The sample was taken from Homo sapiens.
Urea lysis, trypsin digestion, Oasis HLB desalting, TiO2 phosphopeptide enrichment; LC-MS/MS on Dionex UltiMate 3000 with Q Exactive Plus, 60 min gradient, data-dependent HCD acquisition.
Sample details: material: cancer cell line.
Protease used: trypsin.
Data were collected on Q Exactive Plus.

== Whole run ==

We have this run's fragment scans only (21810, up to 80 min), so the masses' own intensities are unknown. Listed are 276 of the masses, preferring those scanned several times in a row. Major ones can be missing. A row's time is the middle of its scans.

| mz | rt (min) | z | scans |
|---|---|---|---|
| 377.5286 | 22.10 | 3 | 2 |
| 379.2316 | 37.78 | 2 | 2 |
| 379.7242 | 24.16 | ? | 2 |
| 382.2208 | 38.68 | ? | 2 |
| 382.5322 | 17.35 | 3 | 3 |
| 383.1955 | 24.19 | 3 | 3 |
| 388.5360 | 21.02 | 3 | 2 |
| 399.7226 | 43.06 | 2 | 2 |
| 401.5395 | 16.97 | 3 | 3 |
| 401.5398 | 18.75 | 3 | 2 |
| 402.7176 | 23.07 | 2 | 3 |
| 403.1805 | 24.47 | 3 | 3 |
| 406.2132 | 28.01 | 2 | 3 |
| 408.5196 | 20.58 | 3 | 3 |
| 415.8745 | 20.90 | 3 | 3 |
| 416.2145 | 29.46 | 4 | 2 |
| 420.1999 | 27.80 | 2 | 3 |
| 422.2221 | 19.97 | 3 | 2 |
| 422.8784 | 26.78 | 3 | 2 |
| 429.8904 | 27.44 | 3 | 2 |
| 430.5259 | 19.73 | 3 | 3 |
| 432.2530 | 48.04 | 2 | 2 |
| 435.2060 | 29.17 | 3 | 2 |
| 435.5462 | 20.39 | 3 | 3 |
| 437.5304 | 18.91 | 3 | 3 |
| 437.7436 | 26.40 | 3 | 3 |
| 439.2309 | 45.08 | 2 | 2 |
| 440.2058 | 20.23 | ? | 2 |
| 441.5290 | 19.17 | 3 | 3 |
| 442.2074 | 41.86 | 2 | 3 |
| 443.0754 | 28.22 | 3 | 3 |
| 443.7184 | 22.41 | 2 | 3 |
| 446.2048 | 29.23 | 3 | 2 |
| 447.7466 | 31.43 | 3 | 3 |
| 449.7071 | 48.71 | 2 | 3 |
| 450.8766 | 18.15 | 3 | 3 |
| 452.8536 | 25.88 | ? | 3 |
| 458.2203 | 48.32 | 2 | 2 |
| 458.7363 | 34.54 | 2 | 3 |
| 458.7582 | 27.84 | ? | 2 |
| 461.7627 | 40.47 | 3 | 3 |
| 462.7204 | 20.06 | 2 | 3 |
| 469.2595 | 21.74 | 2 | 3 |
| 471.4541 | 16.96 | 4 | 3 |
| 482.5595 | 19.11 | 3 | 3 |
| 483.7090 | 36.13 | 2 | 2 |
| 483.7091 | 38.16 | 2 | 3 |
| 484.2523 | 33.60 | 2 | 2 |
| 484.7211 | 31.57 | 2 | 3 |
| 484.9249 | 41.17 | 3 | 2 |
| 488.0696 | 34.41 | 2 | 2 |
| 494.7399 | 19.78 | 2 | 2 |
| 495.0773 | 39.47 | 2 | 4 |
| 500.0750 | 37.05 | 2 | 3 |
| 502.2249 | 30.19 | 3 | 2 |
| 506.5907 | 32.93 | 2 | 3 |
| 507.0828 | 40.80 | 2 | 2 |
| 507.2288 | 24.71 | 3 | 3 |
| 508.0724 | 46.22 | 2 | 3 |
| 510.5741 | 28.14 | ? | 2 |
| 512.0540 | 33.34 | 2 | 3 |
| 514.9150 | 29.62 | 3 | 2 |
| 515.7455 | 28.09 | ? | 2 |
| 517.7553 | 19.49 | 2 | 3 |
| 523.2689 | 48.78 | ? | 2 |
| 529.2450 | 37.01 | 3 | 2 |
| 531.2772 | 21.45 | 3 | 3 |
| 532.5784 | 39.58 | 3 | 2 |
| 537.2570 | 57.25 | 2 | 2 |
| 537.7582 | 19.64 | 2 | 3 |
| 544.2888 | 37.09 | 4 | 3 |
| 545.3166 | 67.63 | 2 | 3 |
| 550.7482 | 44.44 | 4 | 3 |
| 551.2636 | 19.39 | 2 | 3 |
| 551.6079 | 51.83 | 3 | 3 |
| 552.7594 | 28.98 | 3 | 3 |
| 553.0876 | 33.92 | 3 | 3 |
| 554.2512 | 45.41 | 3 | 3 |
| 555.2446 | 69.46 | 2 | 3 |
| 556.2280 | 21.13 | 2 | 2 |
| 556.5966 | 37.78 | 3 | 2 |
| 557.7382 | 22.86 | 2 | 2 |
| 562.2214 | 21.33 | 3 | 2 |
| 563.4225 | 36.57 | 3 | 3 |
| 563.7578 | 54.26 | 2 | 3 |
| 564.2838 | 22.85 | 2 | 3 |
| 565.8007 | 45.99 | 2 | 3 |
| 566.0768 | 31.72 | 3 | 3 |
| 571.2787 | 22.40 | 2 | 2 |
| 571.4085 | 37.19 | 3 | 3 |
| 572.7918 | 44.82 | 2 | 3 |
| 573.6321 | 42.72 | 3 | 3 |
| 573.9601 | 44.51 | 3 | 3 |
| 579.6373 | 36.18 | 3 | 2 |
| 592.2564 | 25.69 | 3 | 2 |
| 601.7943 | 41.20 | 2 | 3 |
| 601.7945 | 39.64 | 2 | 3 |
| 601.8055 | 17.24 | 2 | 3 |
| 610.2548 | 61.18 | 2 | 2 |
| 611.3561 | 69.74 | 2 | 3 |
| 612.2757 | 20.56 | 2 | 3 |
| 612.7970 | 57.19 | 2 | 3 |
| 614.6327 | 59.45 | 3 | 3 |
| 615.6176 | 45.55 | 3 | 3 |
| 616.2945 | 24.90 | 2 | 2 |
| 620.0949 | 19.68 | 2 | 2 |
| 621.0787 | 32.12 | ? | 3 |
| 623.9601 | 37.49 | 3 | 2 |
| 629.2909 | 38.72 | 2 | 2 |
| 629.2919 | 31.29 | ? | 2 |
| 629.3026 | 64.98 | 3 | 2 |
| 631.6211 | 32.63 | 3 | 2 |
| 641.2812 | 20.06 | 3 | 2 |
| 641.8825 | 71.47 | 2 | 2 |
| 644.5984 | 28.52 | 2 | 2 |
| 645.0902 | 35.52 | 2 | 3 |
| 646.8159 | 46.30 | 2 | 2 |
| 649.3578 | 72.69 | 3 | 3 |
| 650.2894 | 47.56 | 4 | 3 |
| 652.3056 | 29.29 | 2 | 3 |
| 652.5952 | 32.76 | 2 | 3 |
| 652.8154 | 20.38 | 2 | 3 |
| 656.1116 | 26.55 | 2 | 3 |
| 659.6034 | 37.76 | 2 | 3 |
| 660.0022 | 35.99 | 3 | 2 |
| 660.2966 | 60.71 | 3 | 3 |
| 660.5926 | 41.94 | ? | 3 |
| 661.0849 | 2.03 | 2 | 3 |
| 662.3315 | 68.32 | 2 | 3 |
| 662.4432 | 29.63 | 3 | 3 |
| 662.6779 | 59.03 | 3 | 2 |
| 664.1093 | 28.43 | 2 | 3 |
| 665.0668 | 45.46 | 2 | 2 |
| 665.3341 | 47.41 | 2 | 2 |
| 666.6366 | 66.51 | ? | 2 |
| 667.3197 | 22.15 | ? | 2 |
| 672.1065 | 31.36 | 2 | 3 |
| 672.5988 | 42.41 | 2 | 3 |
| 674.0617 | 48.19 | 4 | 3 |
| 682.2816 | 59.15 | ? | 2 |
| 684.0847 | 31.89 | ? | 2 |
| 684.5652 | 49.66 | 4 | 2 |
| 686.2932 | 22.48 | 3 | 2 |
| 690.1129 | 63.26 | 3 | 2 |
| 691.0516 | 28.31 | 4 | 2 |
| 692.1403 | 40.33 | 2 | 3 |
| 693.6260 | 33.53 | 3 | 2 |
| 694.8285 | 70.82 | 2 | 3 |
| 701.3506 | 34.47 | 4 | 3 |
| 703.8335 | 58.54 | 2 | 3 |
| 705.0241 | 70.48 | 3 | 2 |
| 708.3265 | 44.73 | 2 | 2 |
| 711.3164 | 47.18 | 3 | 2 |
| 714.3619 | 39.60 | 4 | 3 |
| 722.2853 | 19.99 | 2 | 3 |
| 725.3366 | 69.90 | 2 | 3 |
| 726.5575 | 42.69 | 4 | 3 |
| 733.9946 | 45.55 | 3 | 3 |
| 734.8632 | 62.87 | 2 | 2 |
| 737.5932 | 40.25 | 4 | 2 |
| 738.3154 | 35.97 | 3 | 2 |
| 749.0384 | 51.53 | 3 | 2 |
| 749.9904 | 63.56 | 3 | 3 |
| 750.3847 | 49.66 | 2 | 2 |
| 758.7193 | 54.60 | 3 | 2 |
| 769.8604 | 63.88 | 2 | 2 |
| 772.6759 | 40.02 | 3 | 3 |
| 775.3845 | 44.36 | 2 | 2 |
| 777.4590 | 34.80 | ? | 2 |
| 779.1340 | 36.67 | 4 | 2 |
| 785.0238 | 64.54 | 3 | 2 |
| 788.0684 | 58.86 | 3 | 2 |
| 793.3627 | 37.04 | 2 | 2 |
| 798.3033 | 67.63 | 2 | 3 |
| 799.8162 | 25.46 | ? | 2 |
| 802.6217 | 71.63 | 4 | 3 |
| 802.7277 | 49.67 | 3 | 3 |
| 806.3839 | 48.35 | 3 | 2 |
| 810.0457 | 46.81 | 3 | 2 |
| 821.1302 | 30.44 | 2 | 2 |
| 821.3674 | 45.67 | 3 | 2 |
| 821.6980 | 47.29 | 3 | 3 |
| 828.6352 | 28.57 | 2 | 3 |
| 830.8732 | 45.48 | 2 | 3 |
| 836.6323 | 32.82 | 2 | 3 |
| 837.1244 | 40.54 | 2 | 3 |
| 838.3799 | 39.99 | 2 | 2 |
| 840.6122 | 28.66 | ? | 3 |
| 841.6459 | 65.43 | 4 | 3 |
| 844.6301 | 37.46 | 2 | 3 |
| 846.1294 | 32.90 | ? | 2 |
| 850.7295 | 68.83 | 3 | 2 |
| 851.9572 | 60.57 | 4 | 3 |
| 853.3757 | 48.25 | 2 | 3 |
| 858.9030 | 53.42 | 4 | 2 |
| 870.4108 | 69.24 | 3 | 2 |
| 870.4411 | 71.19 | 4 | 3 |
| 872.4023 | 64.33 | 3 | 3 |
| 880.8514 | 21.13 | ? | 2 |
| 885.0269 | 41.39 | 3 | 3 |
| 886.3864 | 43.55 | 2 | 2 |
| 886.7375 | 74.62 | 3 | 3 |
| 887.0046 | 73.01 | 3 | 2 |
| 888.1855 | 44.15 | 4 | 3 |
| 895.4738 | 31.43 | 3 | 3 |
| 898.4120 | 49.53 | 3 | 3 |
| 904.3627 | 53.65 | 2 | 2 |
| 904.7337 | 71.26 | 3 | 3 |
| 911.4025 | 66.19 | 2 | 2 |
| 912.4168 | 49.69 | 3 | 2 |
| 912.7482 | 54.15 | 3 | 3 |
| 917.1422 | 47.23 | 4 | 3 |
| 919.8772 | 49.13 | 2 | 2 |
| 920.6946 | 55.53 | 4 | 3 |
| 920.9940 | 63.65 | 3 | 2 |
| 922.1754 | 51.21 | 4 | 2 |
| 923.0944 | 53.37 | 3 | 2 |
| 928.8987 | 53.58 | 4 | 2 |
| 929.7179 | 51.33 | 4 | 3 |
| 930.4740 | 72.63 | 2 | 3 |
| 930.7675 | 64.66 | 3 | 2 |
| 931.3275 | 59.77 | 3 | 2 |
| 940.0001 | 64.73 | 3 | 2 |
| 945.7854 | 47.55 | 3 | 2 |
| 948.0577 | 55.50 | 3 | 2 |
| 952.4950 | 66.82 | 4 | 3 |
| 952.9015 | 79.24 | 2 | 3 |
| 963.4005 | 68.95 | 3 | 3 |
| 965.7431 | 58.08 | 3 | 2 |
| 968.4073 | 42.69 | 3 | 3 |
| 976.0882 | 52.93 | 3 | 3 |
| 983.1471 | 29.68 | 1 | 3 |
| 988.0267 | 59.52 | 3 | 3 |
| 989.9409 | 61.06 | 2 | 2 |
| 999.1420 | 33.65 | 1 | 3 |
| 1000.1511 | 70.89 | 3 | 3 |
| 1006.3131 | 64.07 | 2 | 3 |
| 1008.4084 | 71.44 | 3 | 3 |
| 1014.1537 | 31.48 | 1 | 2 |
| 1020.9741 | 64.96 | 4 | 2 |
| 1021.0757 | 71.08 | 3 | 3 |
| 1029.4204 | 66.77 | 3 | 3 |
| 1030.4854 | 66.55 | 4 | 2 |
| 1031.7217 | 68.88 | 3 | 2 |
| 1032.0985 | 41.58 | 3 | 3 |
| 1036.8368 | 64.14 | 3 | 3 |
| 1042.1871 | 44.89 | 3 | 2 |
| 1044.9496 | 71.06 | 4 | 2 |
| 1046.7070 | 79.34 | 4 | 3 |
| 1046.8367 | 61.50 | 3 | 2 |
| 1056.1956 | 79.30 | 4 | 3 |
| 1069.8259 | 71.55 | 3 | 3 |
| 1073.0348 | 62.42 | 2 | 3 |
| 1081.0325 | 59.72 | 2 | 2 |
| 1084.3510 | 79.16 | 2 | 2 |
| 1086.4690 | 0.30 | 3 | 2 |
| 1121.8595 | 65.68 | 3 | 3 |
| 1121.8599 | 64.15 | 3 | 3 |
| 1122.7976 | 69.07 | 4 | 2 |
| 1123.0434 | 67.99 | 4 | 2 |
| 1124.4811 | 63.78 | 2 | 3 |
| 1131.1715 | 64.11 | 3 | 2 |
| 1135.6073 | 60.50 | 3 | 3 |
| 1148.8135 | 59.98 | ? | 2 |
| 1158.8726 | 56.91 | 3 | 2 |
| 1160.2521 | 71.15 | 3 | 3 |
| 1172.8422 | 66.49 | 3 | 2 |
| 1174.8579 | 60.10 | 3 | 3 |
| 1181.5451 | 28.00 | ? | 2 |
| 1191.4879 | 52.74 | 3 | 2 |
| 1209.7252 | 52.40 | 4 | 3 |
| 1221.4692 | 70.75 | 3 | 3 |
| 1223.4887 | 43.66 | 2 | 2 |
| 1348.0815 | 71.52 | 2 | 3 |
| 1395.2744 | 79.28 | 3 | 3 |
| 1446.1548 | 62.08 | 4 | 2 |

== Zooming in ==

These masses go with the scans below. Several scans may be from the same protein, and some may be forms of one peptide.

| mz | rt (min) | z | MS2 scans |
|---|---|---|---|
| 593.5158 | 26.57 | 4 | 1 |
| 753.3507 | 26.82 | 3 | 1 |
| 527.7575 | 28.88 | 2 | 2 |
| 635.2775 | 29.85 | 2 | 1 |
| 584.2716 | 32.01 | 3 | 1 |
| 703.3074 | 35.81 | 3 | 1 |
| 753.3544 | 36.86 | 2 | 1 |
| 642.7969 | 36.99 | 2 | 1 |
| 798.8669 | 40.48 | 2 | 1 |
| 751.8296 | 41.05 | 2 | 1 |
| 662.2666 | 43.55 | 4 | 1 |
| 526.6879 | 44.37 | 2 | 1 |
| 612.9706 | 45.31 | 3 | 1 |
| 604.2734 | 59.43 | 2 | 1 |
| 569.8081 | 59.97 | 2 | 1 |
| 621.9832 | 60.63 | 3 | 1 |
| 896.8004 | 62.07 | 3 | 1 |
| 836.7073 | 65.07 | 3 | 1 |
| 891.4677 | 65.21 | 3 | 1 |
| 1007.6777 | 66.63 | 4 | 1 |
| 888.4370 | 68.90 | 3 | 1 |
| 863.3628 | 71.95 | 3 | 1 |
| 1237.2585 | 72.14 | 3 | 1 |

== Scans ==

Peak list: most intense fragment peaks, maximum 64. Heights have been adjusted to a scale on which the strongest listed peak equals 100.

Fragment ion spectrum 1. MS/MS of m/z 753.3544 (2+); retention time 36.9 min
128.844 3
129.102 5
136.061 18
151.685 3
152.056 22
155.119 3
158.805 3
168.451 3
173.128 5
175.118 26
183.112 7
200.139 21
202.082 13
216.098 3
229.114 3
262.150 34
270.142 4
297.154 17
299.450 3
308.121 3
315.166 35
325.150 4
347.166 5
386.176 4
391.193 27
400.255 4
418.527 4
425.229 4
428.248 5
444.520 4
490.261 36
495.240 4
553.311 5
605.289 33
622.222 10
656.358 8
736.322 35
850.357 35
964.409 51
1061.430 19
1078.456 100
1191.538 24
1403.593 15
Top hit: LSNLNNNMDVESR
Posterior probability: 99%
From: Protein transport protein Sec16A (SEC16A, O15027)
Fragment ions: 173.128 [a2] | 175.118 [y1] | 183.112 [b2-H2O] | 202.082 [SN internal] | 262.150 [y2] | 297.154 [b3-H2O] | 315.166 [b3] | 391.193 [y3] | 400.255 [a4] | 428.248 [b4] | 490.261 [y4] | 605.289 [y5] | 736.322 [y6] | 964.409 [y8] | 1061.430 [y9-NH3] | 1078.456 [y9] | 1191.538 [y10]

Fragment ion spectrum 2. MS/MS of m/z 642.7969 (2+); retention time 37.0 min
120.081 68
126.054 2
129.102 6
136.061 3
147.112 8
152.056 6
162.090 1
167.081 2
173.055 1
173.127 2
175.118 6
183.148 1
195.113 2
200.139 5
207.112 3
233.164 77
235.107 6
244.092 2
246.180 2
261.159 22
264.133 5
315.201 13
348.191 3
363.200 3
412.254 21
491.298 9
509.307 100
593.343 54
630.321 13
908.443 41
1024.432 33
Top hit: LFSSSSS[Phospho]PPPAK
Posterior probability: 40%
Alternative assignments: LFSS[Phospho]SSSPPPAK (confidence 25%); LFSSS[Phospho]SSPPPAK (confidence 20%); LFSSSS[Phospho]SPPPAK (confidence 10%)
Too few site-determining ions to place the modification firmly.
From: C-Jun-amino-terminal kinase-interacting protein 3 (MAPK8IP3, Q9UPT6)
Fragment ions for the first candidate: 120.081 [Imm-F] | 129.102 [y1-H2O] | 147.112 [y1] | 195.113 [PP internal] | 200.139 [y2-H2O] | 207.112 [FS-CO internal] | 233.164 [a2] | 235.107 [FS internal] | 261.159 [b2] | 315.201 [y3] | 348.191 [b3] | 363.200 [PPPA internal] | 412.254 [y4] | 509.307 [y5] | 1024.432 [y10]

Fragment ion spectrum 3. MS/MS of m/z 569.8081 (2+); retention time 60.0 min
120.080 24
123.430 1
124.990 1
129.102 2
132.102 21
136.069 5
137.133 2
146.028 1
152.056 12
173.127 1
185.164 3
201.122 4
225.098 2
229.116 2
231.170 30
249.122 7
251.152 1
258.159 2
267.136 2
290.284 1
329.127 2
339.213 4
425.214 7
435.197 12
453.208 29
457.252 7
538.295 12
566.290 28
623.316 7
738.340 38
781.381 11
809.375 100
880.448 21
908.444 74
Top hit: DLSHIGDAVVI
Posterior probability: 99%
From: Proliferating cell nuclear antigen (PCNA, P12004)
Fragment ions: 132.102 [y1] | 201.122 [a2] | 225.098 [SH internal] | 229.116 [b2] | 231.170 [y2] | 251.152 [HI internal] | 425.214 [a4] | 435.197 [b4-H2O] | 453.208 [b4] | 538.295 [a5] | 566.290 [b5] | 623.316 [b6] | 738.340 [b7] | 781.381 [a8] | 809.375 [b8] | 880.448 [a9] | 908.444 [b9]

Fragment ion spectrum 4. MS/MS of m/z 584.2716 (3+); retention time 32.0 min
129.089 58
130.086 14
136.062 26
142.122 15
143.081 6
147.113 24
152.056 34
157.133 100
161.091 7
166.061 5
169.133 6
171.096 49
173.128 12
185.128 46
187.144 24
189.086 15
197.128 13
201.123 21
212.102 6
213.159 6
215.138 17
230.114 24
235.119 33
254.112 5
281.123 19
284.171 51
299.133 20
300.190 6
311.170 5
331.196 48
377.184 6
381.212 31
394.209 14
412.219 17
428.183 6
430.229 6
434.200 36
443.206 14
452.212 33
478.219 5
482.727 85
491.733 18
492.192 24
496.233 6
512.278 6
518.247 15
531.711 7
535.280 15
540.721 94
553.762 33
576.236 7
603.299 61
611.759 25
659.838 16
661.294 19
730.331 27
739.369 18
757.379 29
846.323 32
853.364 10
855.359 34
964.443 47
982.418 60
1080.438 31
Top hit: GATSLVAAPHSSSSS[Phospho]PSK
Posterior probability: 35%
Alternative assignments: GATSLVAAPHSSS[Phospho]SSPSK (confidence 25%); GATSLVAAPHSS[Phospho]SSSPSK (confidence 15%); GATSLVAAPHSSSS[Phospho]SPSK (confidence 10%)
Too few site-determining ions to place the modification firmly.
From: GTPase-activating protein and VPS9 domain-containing protein 1 (GAPVD1, Q14C86)
Fragment ions for the first candidate: 130.086 [y1-NH3] | 147.113 [y1] | 212.102 [b3-H2O] | 230.114 [b3] | 299.133 [b4-H2O] | 300.190 [SLV internal] | 331.196 [y3] | 412.219 [b5-H2O] | 430.229 [b5] | 443.206 [y9-H3PO4 2+] | 491.733 [y10-H3PO4 2+] | 492.192 [y9 2+] | 531.711 [y10-H2O 2+] | 540.721 [y10 2+] | 576.236 [y11 2+] | 611.759 [y12 2+] | 661.294 [y13 2+] | 846.323 [y8] | 1080.438 [y10]

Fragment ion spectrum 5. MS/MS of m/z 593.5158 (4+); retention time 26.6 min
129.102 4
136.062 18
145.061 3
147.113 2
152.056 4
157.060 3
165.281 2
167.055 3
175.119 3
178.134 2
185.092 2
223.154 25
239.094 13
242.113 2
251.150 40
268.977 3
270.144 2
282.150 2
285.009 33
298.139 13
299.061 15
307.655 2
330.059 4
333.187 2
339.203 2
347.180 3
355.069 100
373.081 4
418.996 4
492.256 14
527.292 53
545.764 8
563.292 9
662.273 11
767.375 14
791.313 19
Top hit: HLPSGASSGTGSASATHGGGS[Phospho]PPGTR
Posterior probability: 85%
From: Large proline-rich protein BAG6 (BAG6, P46379)
Fragment ions: 145.061 [SG internal] | 175.119 [y1] | 185.092 [PS internal] | 223.154 [a2] | 242.113 [PSG internal] | 251.150 [b2] | 282.150 [b6 2+] | 333.187 [y3] | 492.256 [b5] | 527.292 [y5] | 563.292 [b6] | 767.375 [y9-H3PO4] | 791.313 [y8-NH3]

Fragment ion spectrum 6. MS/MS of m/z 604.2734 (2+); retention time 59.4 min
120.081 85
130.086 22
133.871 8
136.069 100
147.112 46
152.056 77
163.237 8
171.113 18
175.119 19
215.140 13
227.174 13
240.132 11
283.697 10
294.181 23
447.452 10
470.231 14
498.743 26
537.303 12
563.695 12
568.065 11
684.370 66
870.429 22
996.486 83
Top hit: IGS[Phospho]GEFGSVFK
Posterior probability: 99%
From: Wee1-like protein kinase (WEE1, P30291)
Fragment ions: 120.081 [Imm-F] | 130.086 [y1-NH3] | 147.112 [y1] | 171.113 [b2] | 240.132 [b3-H3PO4] | 294.181 [y2] | 470.231 [y9-H3PO4 2+] | 498.743 [y10-H3PO4 2+] | 537.303 [y5] | 684.370 [y6] | 870.429 [y8] | 996.486 [y10-H3PO4]

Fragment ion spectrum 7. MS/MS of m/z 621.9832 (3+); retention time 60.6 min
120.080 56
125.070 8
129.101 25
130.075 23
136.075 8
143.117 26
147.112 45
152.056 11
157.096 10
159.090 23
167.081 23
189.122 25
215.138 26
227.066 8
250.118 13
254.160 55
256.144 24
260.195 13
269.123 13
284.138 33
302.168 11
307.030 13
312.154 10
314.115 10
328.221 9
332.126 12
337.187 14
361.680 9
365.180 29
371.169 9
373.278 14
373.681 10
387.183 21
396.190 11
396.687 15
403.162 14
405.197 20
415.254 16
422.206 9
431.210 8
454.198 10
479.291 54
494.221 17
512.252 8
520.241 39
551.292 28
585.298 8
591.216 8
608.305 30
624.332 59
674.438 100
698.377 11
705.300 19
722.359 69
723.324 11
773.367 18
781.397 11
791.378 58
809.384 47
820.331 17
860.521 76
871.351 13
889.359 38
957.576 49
Top hit: RPLS[Phospho]DGNSPWSTILIK
Posterior probability: 99%
From: Mitogen-activated protein kinase kinase kinase 21 (MAP3K21, Q5TCX8)
Fragment ions: 129.101 [y1-H2O] | 147.112 [y1] | 159.090 [Imm-W] | 215.138 [TI internal] | 254.160 [b2] | 256.144 [PW-CO internal] | 260.195 [y2] | 284.138 [PW internal] | 302.168 [STI internal] | 328.221 [TIL internal] | 361.680 [b7-H3PO4 2+] | 371.169 [SPW internal] | 373.278 [y3] | 405.197 [b8-H3PO4 2+] | 415.254 [STIL internal] | 479.291 [y8 2+] | 551.292 [b5-H3PO4] | 585.298 [PWSTI internal] | 608.305 [b6-H3PO4] | 674.438 [y6] | 722.359 [b7-H3PO4] | 809.384 [b8-H3PO4] | 820.331 [b7] | 860.521 [y7] | 889.359 [b8-H2O] | 957.576 [y8]

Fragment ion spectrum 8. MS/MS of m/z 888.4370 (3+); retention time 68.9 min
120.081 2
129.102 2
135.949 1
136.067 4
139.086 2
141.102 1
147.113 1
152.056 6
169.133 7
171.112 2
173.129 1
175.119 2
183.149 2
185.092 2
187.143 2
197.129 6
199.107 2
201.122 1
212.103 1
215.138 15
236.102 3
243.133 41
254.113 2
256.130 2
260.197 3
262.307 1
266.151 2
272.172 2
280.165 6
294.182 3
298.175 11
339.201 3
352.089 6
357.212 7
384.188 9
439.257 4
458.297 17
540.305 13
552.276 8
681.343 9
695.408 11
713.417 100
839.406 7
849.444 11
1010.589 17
Top hit: IEIPVT[Phospho]PTGQSVPSS[Phospho]PSIPGTPTLK
Posterior probability: 50%
Alternative assignments: IEIPVTPTGQS[Phospho]VPSS[Phospho]PSIPGTPTLK (confidence 25%); IEIPVT[Phospho]PTGQSVPS[Phospho]SPSIPGTPTLK (confidence 5%)
Too few site-determining ions to place the modification firmly.
From: mRNA (2'-O-methyladenosine-N(6)-)-methyltransferase (PCIF1, Q9H4Z3), if the peptide is right
Fragment ions for the first candidate: 129.102 [y1-H2O] | 147.113 [y1] | 169.133 [PV-CO internal] | 171.112 [PT-CO internal] | 173.129 [SI-CO internal] | 185.092 [PS internal] | 197.129 [PV internal] | 199.107 [PT internal] | 201.122 [SI internal] | 215.138 [a2] | 243.133 [b2] | 256.130 [PTG internal] | 260.197 [y2] | 280.165 [PSI-H2O internal] | 298.175 [PSI internal] | 352.089 [PSS[Phospho] internal] | 357.212 [y7 2+] | 384.188 [PTGQ internal] | 439.257 [EIPV internal] | 458.297 [y4] | 540.305 [y11-H3PO4 2+] | 681.343 [y13 2+] | 695.408 [y7-H2O] | 713.417 [y7] | 1010.589 [y10]

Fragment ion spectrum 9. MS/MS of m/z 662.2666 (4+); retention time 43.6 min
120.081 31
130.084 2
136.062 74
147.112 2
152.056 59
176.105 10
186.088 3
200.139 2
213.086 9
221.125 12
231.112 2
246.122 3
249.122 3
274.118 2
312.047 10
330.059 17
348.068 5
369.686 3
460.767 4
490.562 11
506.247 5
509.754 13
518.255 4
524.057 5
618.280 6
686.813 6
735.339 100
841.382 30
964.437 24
Top hit: FTGS[Phospho]FDDDPDPHRDPYGEEVDR
Posterior probability: 80%
Alternative assignments: FT[Phospho]GSFDDDPDPHRDPYGEEVDR (confidence 5%)
Too few site-determining ions to place the modification firmly.
From: Protein transport protein Sec16A (SEC16A, O15027)
Fragment ions for the first candidate: 120.081 [Imm-F] | 213.086 [DP internal] | 221.125 [a2] | 231.112 [b2-H2O] | 249.122 [b2] | 490.562 [y12 3+] | 506.247 [DPHR internal] | 518.255 [y4] | 618.280 [y10 2+] | 686.813 [y11 2+] | 735.339 [y12 2+] | 841.382 [y14 2+] | 964.437 [y8]

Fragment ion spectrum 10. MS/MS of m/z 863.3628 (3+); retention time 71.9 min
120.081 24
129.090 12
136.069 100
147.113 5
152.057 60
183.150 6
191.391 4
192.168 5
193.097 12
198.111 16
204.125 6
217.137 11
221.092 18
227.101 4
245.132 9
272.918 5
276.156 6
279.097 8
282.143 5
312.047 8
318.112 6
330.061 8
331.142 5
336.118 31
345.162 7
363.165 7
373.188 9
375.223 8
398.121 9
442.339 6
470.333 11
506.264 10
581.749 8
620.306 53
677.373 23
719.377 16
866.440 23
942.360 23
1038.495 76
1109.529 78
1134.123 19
Top hit: IMQS[Phospho]SSEVGYDAMAGDFVNMVEK
Posterior probability: 30%
Alternative assignments: IMQSS[Phospho]SEVGYDAMAGDFVNMVEK (confidence 30%); IMQSSS[Phospho]EVGYDAMAGDFVNMVEK (confidence 30%); IMQSSSEVGY[Phospho]DAMAGDFVNMVEK (confidence 5%)
Too few site-determining ions to place the modification firmly.
From: 60 kDa heat shock protein, mitochondrial (HSPD1, P10809)
Fragment ions for the first candidate: 120.081 [Imm-F] | 147.113 [y1] | 193.097 [GY-CO internal] | 217.137 [a2] | 221.092 [GY internal] | 245.132 [b2] | 276.156 [y2] | 279.097 [YD internal] | 318.112 [DAM internal] | 331.142 [AMAG internal] | 336.118 [GYD internal] | 345.162 [VNM internal] | 373.188 [b3] | 375.223 [y3] | 506.264 [y4] | 620.306 [y5] | 719.377 [y6] | 866.440 [y7] | 942.360 [b8] | 1038.495 [y9] | 1109.529 [y10]

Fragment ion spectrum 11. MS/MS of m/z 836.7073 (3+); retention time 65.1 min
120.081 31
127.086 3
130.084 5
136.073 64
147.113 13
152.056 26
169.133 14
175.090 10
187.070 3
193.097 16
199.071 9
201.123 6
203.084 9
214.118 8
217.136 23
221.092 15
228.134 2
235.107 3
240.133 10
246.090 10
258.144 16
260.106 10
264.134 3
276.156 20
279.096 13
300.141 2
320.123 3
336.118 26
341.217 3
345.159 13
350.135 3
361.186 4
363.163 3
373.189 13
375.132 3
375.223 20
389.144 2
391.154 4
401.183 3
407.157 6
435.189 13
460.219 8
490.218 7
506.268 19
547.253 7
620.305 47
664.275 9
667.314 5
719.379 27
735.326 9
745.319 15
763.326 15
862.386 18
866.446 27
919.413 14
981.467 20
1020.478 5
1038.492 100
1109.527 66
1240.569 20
Top hit: IMQSSSEVGYDAMAGDFVNMVEK
Posterior probability: 99%
From: 60 kDa heat shock protein, mitochondrial (HSPD1, P10809)
Fragment ions: 120.081 [Imm-F] | 130.084 [y1-NH3] | 136.073 [Imm-Y] | 147.113 [y1] | 175.090 [AM-CO internal] | 187.070 [DA internal] | 193.097 [GY-CO internal] | 203.084 [AM internal] | 214.118 [VN internal] | 217.136 [a2] | 221.092 [GY internal] | 246.090 [NM internal] | 258.144 [y2-H2O] | 260.106 [MQ internal] | 276.156 [y2] | 279.096 [YD internal] | 320.123 [GDF internal] | 336.118 [GYD internal] | 345.159 [VNM internal] | 350.135 [YDA internal] | 361.186 [FVN internal] | 373.189 [b3] | 375.132 [MAGD internal] | 375.223 [y3] | 407.157 [GYDA internal] | 435.189 [VGYD internal] | 460.219 [b4] | 506.268 [y4] | 547.253 [b5] | 620.305 [y5] | 719.379 [y6] | 745.319 [b7-H2O] | 763.326 [b7] | 862.386 [b8] | 866.446 [y7] | 919.413 [b9] | 981.467 [y8] | 1020.478 [y9-H2O] | 1038.492 [y9] | 1109.527 [y10] | 1240.569 [y11]

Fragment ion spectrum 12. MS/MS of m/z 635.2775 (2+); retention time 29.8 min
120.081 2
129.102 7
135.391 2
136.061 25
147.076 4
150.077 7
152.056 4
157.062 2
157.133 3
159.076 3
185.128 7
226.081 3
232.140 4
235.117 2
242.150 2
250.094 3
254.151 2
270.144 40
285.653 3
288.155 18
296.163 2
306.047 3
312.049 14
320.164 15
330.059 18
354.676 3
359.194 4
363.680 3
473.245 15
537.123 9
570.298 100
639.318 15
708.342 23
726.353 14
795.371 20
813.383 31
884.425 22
Top hit: SSLASSS[Phospho]PPGSGR
Posterior probability: 85%
From: Liprin-alpha-1 (PPFIA1, Q13136)
Fragment ions: 147.076 [a2] | 157.062 [b2-H2O] | 157.133 [LA-CO internal] | 159.076 [AS internal] | 185.128 [LA internal] | 232.140 [y2] | 270.144 [b3-H2O] | 285.653 [y6 2+] | 288.155 [b3] | 320.164 [y7-H3PO4 2+] | 359.194 [b4] | 363.680 [y8-H3PO4 2+] | 473.245 [y5] | 570.298 [y6] | 639.318 [y7-H3PO4] | 726.353 [y8-H3PO4] | 813.383 [y9-H3PO4] | 884.425 [y10-H3PO4]

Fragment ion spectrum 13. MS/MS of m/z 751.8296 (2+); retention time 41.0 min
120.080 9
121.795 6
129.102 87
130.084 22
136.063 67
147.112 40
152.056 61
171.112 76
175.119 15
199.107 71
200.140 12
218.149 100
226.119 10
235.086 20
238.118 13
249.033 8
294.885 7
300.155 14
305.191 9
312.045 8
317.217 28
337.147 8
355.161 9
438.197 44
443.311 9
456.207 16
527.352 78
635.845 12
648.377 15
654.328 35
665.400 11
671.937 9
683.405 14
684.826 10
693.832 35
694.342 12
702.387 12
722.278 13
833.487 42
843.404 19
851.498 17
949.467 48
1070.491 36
Top hit: TPTSS[Phospho]PASS[Phospho]PLVAK
Posterior probability: 40%
Alternative assignments: TPTS[Phospho]SPASS[Phospho]PLVAK (confidence 35%); TPTSS[Phospho]PAS[Phospho]SPLVAK (confidence 10%); TPTS[Phospho]SPAS[Phospho]SPLVAK (confidence 5%)
Too few site-determining ions to place the modification firmly.
From: Ribosomal RNA processing protein 1 homolog B (RRP1B, Q14684)
Fragment ions for the first candidate: 129.102 [y1-H2O] | 130.084 [y1-NH3] | 147.112 [y1] | 171.112 [a2] | 199.107 [b2] | 200.140 [y2-H2O] | 218.149 [y2] | 300.155 [b3] | 317.217 [y3] | 456.207 [b5-H3PO4] | 527.352 [y5] | 683.405 [y7-H3PO4] | 722.278 [b7] | 851.498 [y9-H3PO4] | 949.467 [y9]

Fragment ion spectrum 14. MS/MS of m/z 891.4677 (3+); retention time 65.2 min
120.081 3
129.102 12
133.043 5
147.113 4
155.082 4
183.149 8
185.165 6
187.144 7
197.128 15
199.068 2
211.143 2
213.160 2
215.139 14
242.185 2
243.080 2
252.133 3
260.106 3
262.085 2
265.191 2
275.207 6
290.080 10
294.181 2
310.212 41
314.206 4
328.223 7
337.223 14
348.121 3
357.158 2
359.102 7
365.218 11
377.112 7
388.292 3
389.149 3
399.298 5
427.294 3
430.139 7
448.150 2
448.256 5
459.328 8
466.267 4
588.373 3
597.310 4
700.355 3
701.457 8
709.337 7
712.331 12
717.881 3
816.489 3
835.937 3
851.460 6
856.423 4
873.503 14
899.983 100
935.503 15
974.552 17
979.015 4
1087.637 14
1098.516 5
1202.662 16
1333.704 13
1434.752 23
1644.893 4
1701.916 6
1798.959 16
Top hit: LTLVC[Carbamidomethyl]ESAPGPITMDLTGDLEALKK
Posterior probability: 99%
From: Rho GDP-dissociation inhibitor 2 (ARHGDIB, P52566)
Fragment ions: 129.102 [y1-H2O] | 133.043 [Imm-C(cam)] | 147.113 [y1] | 155.082 [PG internal] | 183.149 [PI-CO internal] | 185.165 [LV-CO internal] | 187.144 [a2] | 197.128 [b2-H2O] | 211.143 [PI internal] | 213.160 [LV internal] | 215.139 [b2] | 242.185 [LK internal] | 252.133 [PGP internal] | 260.106 [VC[Carbamidomethyl] internal] | 262.085 [C[Carbamidomethyl]E-CO internal] | 275.207 [y2] | 290.080 [C[Carbamidomethyl]E internal] | 310.212 [b3-H2O] | 314.206 [TLV internal] | 328.223 [b3] | 348.121 [TMD internal] | 359.102 [C[Carbamidomethyl]ES-H2O internal] | 365.218 [PGPI internal] | 377.112 [C[Carbamidomethyl]ES internal] | 388.292 [y3] | 389.149 [VC[Carbamidomethyl]E internal] | 399.298 [a4] | 427.294 [b4] | 448.150 [C[Carbamidomethyl]ESA internal] | 459.328 [y4] | 466.267 [PGPIT internal] | 588.373 [y5] | 597.310 [PGPITM internal] | 701.457 [y6] | 717.881 [y13 2+] | 816.489 [y7] | 851.460 [y16 2+] | 856.423 [b8-H2O] | 873.503 [y8] | 899.983 [y17 2+] | 935.503 [y18 2+] | 974.552 [y9] | 979.015 [y19 2+] | 1087.637 [y10] | 1202.662 [y11] | 1333.704 [y12] | 1434.752 [y13] | 1644.893 [y15] | 1701.916 [y16] | 1798.959 [y17]

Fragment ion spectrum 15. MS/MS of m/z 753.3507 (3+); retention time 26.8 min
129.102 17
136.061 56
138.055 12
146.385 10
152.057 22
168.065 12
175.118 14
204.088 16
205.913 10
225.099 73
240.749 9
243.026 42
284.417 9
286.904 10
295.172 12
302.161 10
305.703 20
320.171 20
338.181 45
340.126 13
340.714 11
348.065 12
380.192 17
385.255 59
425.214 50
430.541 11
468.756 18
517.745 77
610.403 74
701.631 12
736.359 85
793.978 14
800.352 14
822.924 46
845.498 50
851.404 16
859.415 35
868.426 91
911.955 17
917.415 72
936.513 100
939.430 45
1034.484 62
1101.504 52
Top hit: LSHSPGTSNQSQPC[Carbamidomethyl]S[Phospho]PKPIR
Posterior probability: 90%
From: mRNA (2'-O-methyladenosine-N(6)-)-methyltransferase (PCIF1, Q9H4Z3)
Fragment ions: 175.118 [y1] | 225.099 [SH internal] | 305.703 [y5 2+] | 320.171 [b3-H2O] | 338.181 [b3] | 385.255 [y3] | 425.214 [b4] | 468.756 [y8-H3PO4 2+] | 517.745 [y8 2+] | 610.403 [y5] | 868.426 [y16-H3PO4 2+] | 911.955 [y17-H3PO4 2+] | 917.415 [y16 2+] | 936.513 [y8-H3PO4] | 1034.484 [y8]

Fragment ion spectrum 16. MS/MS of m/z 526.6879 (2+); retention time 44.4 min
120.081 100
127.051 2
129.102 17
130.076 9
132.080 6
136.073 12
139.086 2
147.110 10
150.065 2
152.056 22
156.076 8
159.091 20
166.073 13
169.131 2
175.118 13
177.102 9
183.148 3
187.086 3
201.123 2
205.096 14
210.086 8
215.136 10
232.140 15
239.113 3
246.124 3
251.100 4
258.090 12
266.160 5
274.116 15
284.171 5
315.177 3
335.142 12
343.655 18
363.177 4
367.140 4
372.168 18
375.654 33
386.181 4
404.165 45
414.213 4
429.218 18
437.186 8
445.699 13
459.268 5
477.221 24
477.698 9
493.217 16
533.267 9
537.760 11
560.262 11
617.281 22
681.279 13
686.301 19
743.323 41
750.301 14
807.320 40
Top hit: FGS[Phospho]GM[Oxidation]NMGR
Posterior probability: 90%
Alternative assignments: FGS[Phospho]GMNM[Oxidation]GR (confidence 10%)
Too few site-determining ions to place the modification firmly.
From: Heterogeneous nuclear ribonucleoprotein M (HNRNPM, P52272)
Fragment ions for the first candidate: 120.081 [Imm-F] | 175.118 [y1] | 177.102 [a2] | 187.086 [b2-H2O] | 205.096 [b2] | 232.140 [y2] | 239.113 [y4 2+] | 274.116 [b3-H3PO4] | 363.177 [y3] | 375.654 [y7-H3PO4 2+] | 404.165 [y8-H3PO4 2+] | 477.221 [y4] | 477.698 [precursor-H3PO4 2+] | 560.262 [y5-CH4SO] | 617.281 [y6-CH4SO] | 681.279 [y6] | 750.301 [y7-H3PO4] | 807.320 [y8-H3PO4]

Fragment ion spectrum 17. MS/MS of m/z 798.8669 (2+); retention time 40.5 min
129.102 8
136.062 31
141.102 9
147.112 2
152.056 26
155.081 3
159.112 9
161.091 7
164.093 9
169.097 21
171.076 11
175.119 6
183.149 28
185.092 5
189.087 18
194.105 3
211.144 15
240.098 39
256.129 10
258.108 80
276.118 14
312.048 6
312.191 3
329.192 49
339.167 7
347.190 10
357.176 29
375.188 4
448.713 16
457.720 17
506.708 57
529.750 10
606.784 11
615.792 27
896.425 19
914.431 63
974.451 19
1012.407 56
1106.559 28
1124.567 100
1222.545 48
Top hit: TSSVPLPSGSTSS[Phospho]PGR
Posterior probability: 60%
Alternative assignments: TSSVPLPSGSTS[Phospho]SPGR (confidence 10%); TSSVPLPSGS[Phospho]TSSPGR (confidence 10%); TSSVPLPS[Phospho]GSTSSPGR (confidence 10%)
Too few site-determining ions to place the modification firmly.
From: Sorting nexin-17 (SNX17, Q15036)
Fragment ions for the first candidate: 155.081 [PG internal] | 161.091 [a2] | 171.076 [b2-H2O] | 175.119 [y1] | 183.149 [PL-CO internal] | 185.092 [PS internal] | 189.087 [b2] | 211.144 [PL internal] | 258.108 [b3-H2O] | 276.118 [b3] | 329.192 [y3] | 347.190 [a4] | 357.176 [b4-H2O] | 375.188 [b4] | 457.720 [y10-H3PO4 2+] | 506.708 [y10 2+] | 914.431 [y10-H3PO4] | 1012.407 [y10] | 1124.567 [y12-H3PO4] | 1222.545 [y12]

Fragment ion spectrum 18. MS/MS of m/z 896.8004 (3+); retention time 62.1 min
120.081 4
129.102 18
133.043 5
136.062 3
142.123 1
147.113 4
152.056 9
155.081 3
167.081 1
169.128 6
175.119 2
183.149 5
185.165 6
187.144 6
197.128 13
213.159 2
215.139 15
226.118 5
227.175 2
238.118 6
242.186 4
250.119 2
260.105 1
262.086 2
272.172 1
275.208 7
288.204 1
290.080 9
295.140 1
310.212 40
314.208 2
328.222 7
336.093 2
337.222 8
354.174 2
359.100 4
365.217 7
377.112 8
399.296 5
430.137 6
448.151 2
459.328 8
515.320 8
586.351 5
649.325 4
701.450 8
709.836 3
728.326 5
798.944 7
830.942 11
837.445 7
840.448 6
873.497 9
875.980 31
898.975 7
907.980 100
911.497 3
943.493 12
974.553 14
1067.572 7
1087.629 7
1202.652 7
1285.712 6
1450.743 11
Against scan 14, this peptide measures about 16.00 Da heavier. Recurring here: that scan's y1, y2, y4, y6, y8, y9, y10 and y11. Shifted by that mass, divided by the ion's charge: scan 14's y13 to 1450.743, y17 2+ to 907.980, y18 2+ to 943.493.
Top hit: LTLVC[Carbamidomethyl]ESAPGPITM[Oxidation]DLTGDLEALKK
Posterior probability: 99%
From: Rho GDP-dissociation inhibitor 2 (ARHGDIB, P52566)
Fragment ions: 129.102 [y1-H2O] | 133.043 [Imm-C(cam)] | 147.113 [y1] | 155.081 [PG internal] | 185.165 [LV-CO internal] | 187.144 [a2] | 197.128 [b2-H2O] | 213.159 [LV internal] | 215.139 [b2] | 226.118 [APG internal] | 242.186 [LK internal] | 260.105 [VC[Carbamidomethyl] internal] | 262.086 [C[Carbamidomethyl]E-CO internal] | 275.208 [y2] | 290.080 [C[Carbamidomethyl]E internal] | 310.212 [b3-H2O] | 314.208 [TLV internal] | 328.222 [b3] | 359.100 [C[Carbamidomethyl]ES-H2O internal] | 365.217 [PGPI internal] | 377.112 [C[Carbamidomethyl]ES internal] | 448.151 [C[Carbamidomethyl]ESA internal] | 459.328 [y4] | 701.450 [y6] | 798.944 [y15-CH4SO 2+] | 830.942 [y15 2+] | 873.497 [y8] | 875.980 [y17-CH4SO 2+] | 898.975 [y17-H2O 2+] | 907.980 [y17 2+] | 911.497 [y18-CH4SO 2+] | 943.493 [y18 2+] | 974.553 [y9] | 1087.629 [y10] | 1202.652 [y11] | 1450.743 [y13]

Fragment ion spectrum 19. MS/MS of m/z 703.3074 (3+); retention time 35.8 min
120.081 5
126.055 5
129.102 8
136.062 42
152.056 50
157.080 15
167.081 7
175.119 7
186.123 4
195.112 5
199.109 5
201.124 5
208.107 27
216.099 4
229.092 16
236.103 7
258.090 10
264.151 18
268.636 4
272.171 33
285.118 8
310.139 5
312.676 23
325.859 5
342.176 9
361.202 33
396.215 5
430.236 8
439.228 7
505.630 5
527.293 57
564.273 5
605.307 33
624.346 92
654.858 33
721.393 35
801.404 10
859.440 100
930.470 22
Top hit: AGSSPC[Carbamidomethyl]LGSSSAASS[Phospho]PPPPASR
Posterior probability: 55%
Alternative assignments: AGSSPC[Carbamidomethyl]LGSSSAAS[Phospho]SPPPPASR (confidence 20%); AGSS[Phospho]PC[Carbamidomethyl]LGSSSAASSPPPPASR (confidence 5%)
Too few site-determining ions to place the modification firmly.
From: Helicase SRCAP (SRCAP, Q6ZRS2)
Fragment ions for the first candidate: 175.119 [y1] | 216.099 [b3] | 264.151 [y5 2+] | 285.118 [b4-H2O] | 312.676 [y6 2+] | 361.202 [y7 2+] | 430.236 [y4] | 439.228 [y9-H3PO4 2+] | 527.293 [y5] | 624.346 [y6] | 721.393 [y7]

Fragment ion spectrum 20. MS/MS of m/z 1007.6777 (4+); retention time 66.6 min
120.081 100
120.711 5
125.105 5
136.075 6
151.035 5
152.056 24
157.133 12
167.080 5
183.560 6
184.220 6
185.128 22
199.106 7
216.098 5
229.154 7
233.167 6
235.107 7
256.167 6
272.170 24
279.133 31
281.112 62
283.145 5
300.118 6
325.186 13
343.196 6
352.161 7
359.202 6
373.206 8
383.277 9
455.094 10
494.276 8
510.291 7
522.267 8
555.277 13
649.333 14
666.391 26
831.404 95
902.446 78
Top hit: ALASIYS[Phospho]PDHS[Phospho]SNNFSSS[Phospho]PSTPVGSPQGLAGTSQWPR
Posterior probability: 10%
Alternative assignments: ALASIYS[Phospho]PDHS[Phospho]SNNFSSSPSTPVGS[Phospho]PQGLAGTSQWPR (confidence 10%); ALASIY[Phospho]S[Phospho]PDHSSNNFSSS[Phospho]PSTPVGSPQGLAGTSQWPR (confidence 5%); ALASIY[Phospho]S[Phospho]PDHSSNNFSSSPSTPVGS[Phospho]PQGLAGTSQWPR (confidence 5%)
Too few site-determining ions to place the modification firmly.
From: Isoform E47 of Transcription factor E2-alpha (TCF3, P15923-2) (or a close relative), if the peptide is right
Fragment ions for the first candidate: 120.081 [Imm-F] | 136.075 [Imm-Y] | 157.133 [a2] | 185.128 [b2] | 199.106 [TP internal] | 216.098 [SQ internal] | 235.107 [FS internal] | 256.167 [b3] | 272.170 [y2] | 325.186 [b4-H2O] | 343.196 [b4] | 649.333 [y12 2+] | 831.404 [y7] | 902.446 [y8]

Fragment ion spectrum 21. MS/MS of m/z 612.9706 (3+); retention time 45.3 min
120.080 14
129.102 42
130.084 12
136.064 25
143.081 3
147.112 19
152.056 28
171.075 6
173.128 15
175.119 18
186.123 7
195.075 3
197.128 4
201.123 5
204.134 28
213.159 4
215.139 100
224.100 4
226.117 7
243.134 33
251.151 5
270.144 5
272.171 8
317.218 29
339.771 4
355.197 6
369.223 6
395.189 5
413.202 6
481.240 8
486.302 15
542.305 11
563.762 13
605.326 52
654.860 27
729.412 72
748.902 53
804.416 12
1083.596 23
Top hit: LESTVGS[Phospho]PEKPLSDLGK
Posterior probability: 99%
From: Histone acetyltransferase KAT8 (KAT8, Q9H7Z6)
Fragment ions: 129.102 [y1-H2O] | 130.084 [y1-NH3] | 147.112 [y1] | 173.128 [TV-CO internal] | 186.123 [y2-H2O] | 201.123 [TV internal] | 204.134 [y2] | 215.139 [a2] | 243.134 [b2] | 317.218 [y3] | 355.197 [PEK internal] | 413.202 [b4-H2O] | 542.305 [y10 2+] | 605.326 [y12-H3PO4 2+] | 654.860 [y13-H3PO4 2+] | 729.412 [y7] | 748.902 [y15-H3PO4 2+] | 1083.596 [y10]

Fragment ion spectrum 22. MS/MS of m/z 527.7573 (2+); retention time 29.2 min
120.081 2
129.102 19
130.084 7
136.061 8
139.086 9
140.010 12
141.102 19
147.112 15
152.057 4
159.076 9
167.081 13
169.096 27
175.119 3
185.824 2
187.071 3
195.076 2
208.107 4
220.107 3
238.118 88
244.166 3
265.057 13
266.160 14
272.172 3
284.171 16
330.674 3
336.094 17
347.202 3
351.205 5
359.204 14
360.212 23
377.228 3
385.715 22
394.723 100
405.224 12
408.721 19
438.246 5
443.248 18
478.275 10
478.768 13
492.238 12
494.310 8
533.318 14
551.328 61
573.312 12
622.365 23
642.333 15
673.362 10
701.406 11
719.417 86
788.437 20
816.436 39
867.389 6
Top hit: APS[Phospho]PAGPLHK
Posterior probability: 99%
From: CCAAT/enhancer-binding protein epsilon (CEBPE, Q15744)
Fragment ions: 129.102 [y1-H2O] | 130.084 [y1-NH3] | 141.102 [a2] | 147.112 [y1] | 169.096 [b2] | 238.118 [b3-H3PO4] | 265.057 [PS[Phospho] internal] | 266.160 [y2-H2O] | 284.171 [y2] | 336.094 [b3] | 360.212 [y7 2+] | 394.723 [y8-H3PO4 2+] | 405.224 [GPLH internal] | 443.248 [y9-H3PO4 2+] | 478.768 [precursor-H3PO4 2+] | 492.238 [y9 2+] | 494.310 [y4] | 551.328 [y5] | 573.312 [PAGPLH internal] | 622.365 [y6] | 673.362 [b8-H3PO4] | 719.417 [y7] | 788.437 [y8-H3PO4]

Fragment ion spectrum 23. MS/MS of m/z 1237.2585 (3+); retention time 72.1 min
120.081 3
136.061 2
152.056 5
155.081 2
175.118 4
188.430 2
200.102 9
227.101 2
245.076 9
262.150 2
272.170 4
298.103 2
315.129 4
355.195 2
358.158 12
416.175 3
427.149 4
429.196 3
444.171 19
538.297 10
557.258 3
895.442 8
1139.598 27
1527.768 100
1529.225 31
Top hit: AQDEIPALSVSRPQTGLS[Phospho]FLGPEPEDLEDLYSR
Posterior probability: 25%
Alternative assignments: AQDEIPALS[Phospho]VSRPQTGLSFLGPEPEDLEDLYSR (confidence 25%); AQDEIPALSVS[Phospho]RPQTGLSFLGPEPEDLEDLYSR (confidence 25%); AQDEIPALSVSRPQT[Phospho]GLSFLGPEPEDLEDLYSR (confidence 10%)
Too few site-determining ions to place the modification firmly.
From: 26S proteasome regulatory subunit 6B (PSMC4, P43686)
Fragment ions for the first candidate: 120.081 [Imm-F] | 175.118 [y1] | 200.102 [b2] | 262.150 [y2] | 298.103 [b3-NH3] | 315.129 [b3] | 358.158 [DEI internal] | 416.175 [a4] | 427.149 [b4-NH3] | 444.171 [b4] | 538.297 [y4] | 557.258 [b5] | 895.442 [y7] | 1529.225 [b28 2+]

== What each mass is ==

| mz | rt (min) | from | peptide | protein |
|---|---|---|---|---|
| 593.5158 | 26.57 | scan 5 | HLPSGASSGTGSASATHGGGS[Phospho]PPGTR | BAG6 |
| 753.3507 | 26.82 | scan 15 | LSHSPGTSNQSQPC[Carbamidomethyl]S[Phospho]PKPIR | PCIF1 |
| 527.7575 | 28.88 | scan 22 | APS[Phospho]PAGPLHK | CEBPE |
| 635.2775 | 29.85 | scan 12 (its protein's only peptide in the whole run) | SSLASSS[Phospho]PPGSGR | PPFIA1 (rests on one peptide) |
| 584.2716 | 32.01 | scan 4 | GATSLVAAPHSSSSS[Phospho]PSK (site uncertain) | GAPVD1 |
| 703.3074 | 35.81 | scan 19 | AGSSPC[Carbamidomethyl]LGSSSAASS[Phospho]PPPPASR (site uncertain) | SRCAP |
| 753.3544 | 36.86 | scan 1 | LSNLNNNMDVESR | SEC16A |
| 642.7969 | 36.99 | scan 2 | LFSSSSS[Phospho]PPPAK (site uncertain) | MAPK8IP3 |
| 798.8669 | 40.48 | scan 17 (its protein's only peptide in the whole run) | TSSVPLPSGSTSS[Phospho]PGR (site uncertain) | SNX17 (rests on one peptide) |
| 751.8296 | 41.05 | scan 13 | TPTSS[Phospho]PASS[Phospho]PLVAK (site uncertain) | RRP1B |
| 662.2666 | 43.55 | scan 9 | FTGS[Phospho]FDDDPDPHRDPYGEEVDR (site uncertain) | SEC16A |
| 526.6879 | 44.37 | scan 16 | FGS[Phospho]GM[Oxidation]NMGR (site uncertain) | HNRNPM |
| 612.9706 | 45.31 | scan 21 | LESTVGS[Phospho]PEKPLSDLGK | KAT8 |
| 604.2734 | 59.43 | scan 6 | IGS[Phospho]GEFGSVFK | WEE1 |
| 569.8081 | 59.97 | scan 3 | DLSHIGDAVVI | PCNA |
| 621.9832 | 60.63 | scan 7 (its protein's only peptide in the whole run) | RPLS[Phospho]DGNSPWSTILIK | MAP3K21 (rests on one peptide) |
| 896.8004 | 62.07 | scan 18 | LTLVC[Carbamidomethyl]ESAPGPITM[Oxidation]DLTGDLEALKK | ARHGDIB |
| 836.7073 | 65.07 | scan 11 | IMQSSSEVGYDAMAGDFVNMVEK | HSPD1 |
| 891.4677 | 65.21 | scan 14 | LTLVC[Carbamidomethyl]ESAPGPITMDLTGDLEALKK | ARHGDIB |
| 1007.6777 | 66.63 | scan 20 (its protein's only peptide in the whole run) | ALASIYS[Phospho]PDHS[Phospho]SNNFSSS[Phospho]PSTPVGSPQGLAGTSQWPR (only a guess) | TCF3 (or a close relative), if the peptide is right (rests on one peptide) |
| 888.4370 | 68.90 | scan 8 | IEIPVT[Phospho]PTGQSVPSS[Phospho]PSIPGTPTLK (uncertain) | PCIF1, if the peptide is right |
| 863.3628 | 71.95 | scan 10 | IMQS[Phospho]SSEVGYDAMAGDFVNMVEK (site uncertain) | HSPD1 |
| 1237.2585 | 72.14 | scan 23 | AQDEIPALSVSRPQTGLS[Phospho]FLGPEPEDLEDLYSR (site uncertain) | PSMC4 |

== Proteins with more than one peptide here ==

- Scans 1 and 9: 2 peptides of Protein transport protein Sec16A (SEC16A, O15027). These scans cover residues 1324-1345 and 1709-1721 of its 2357 residues.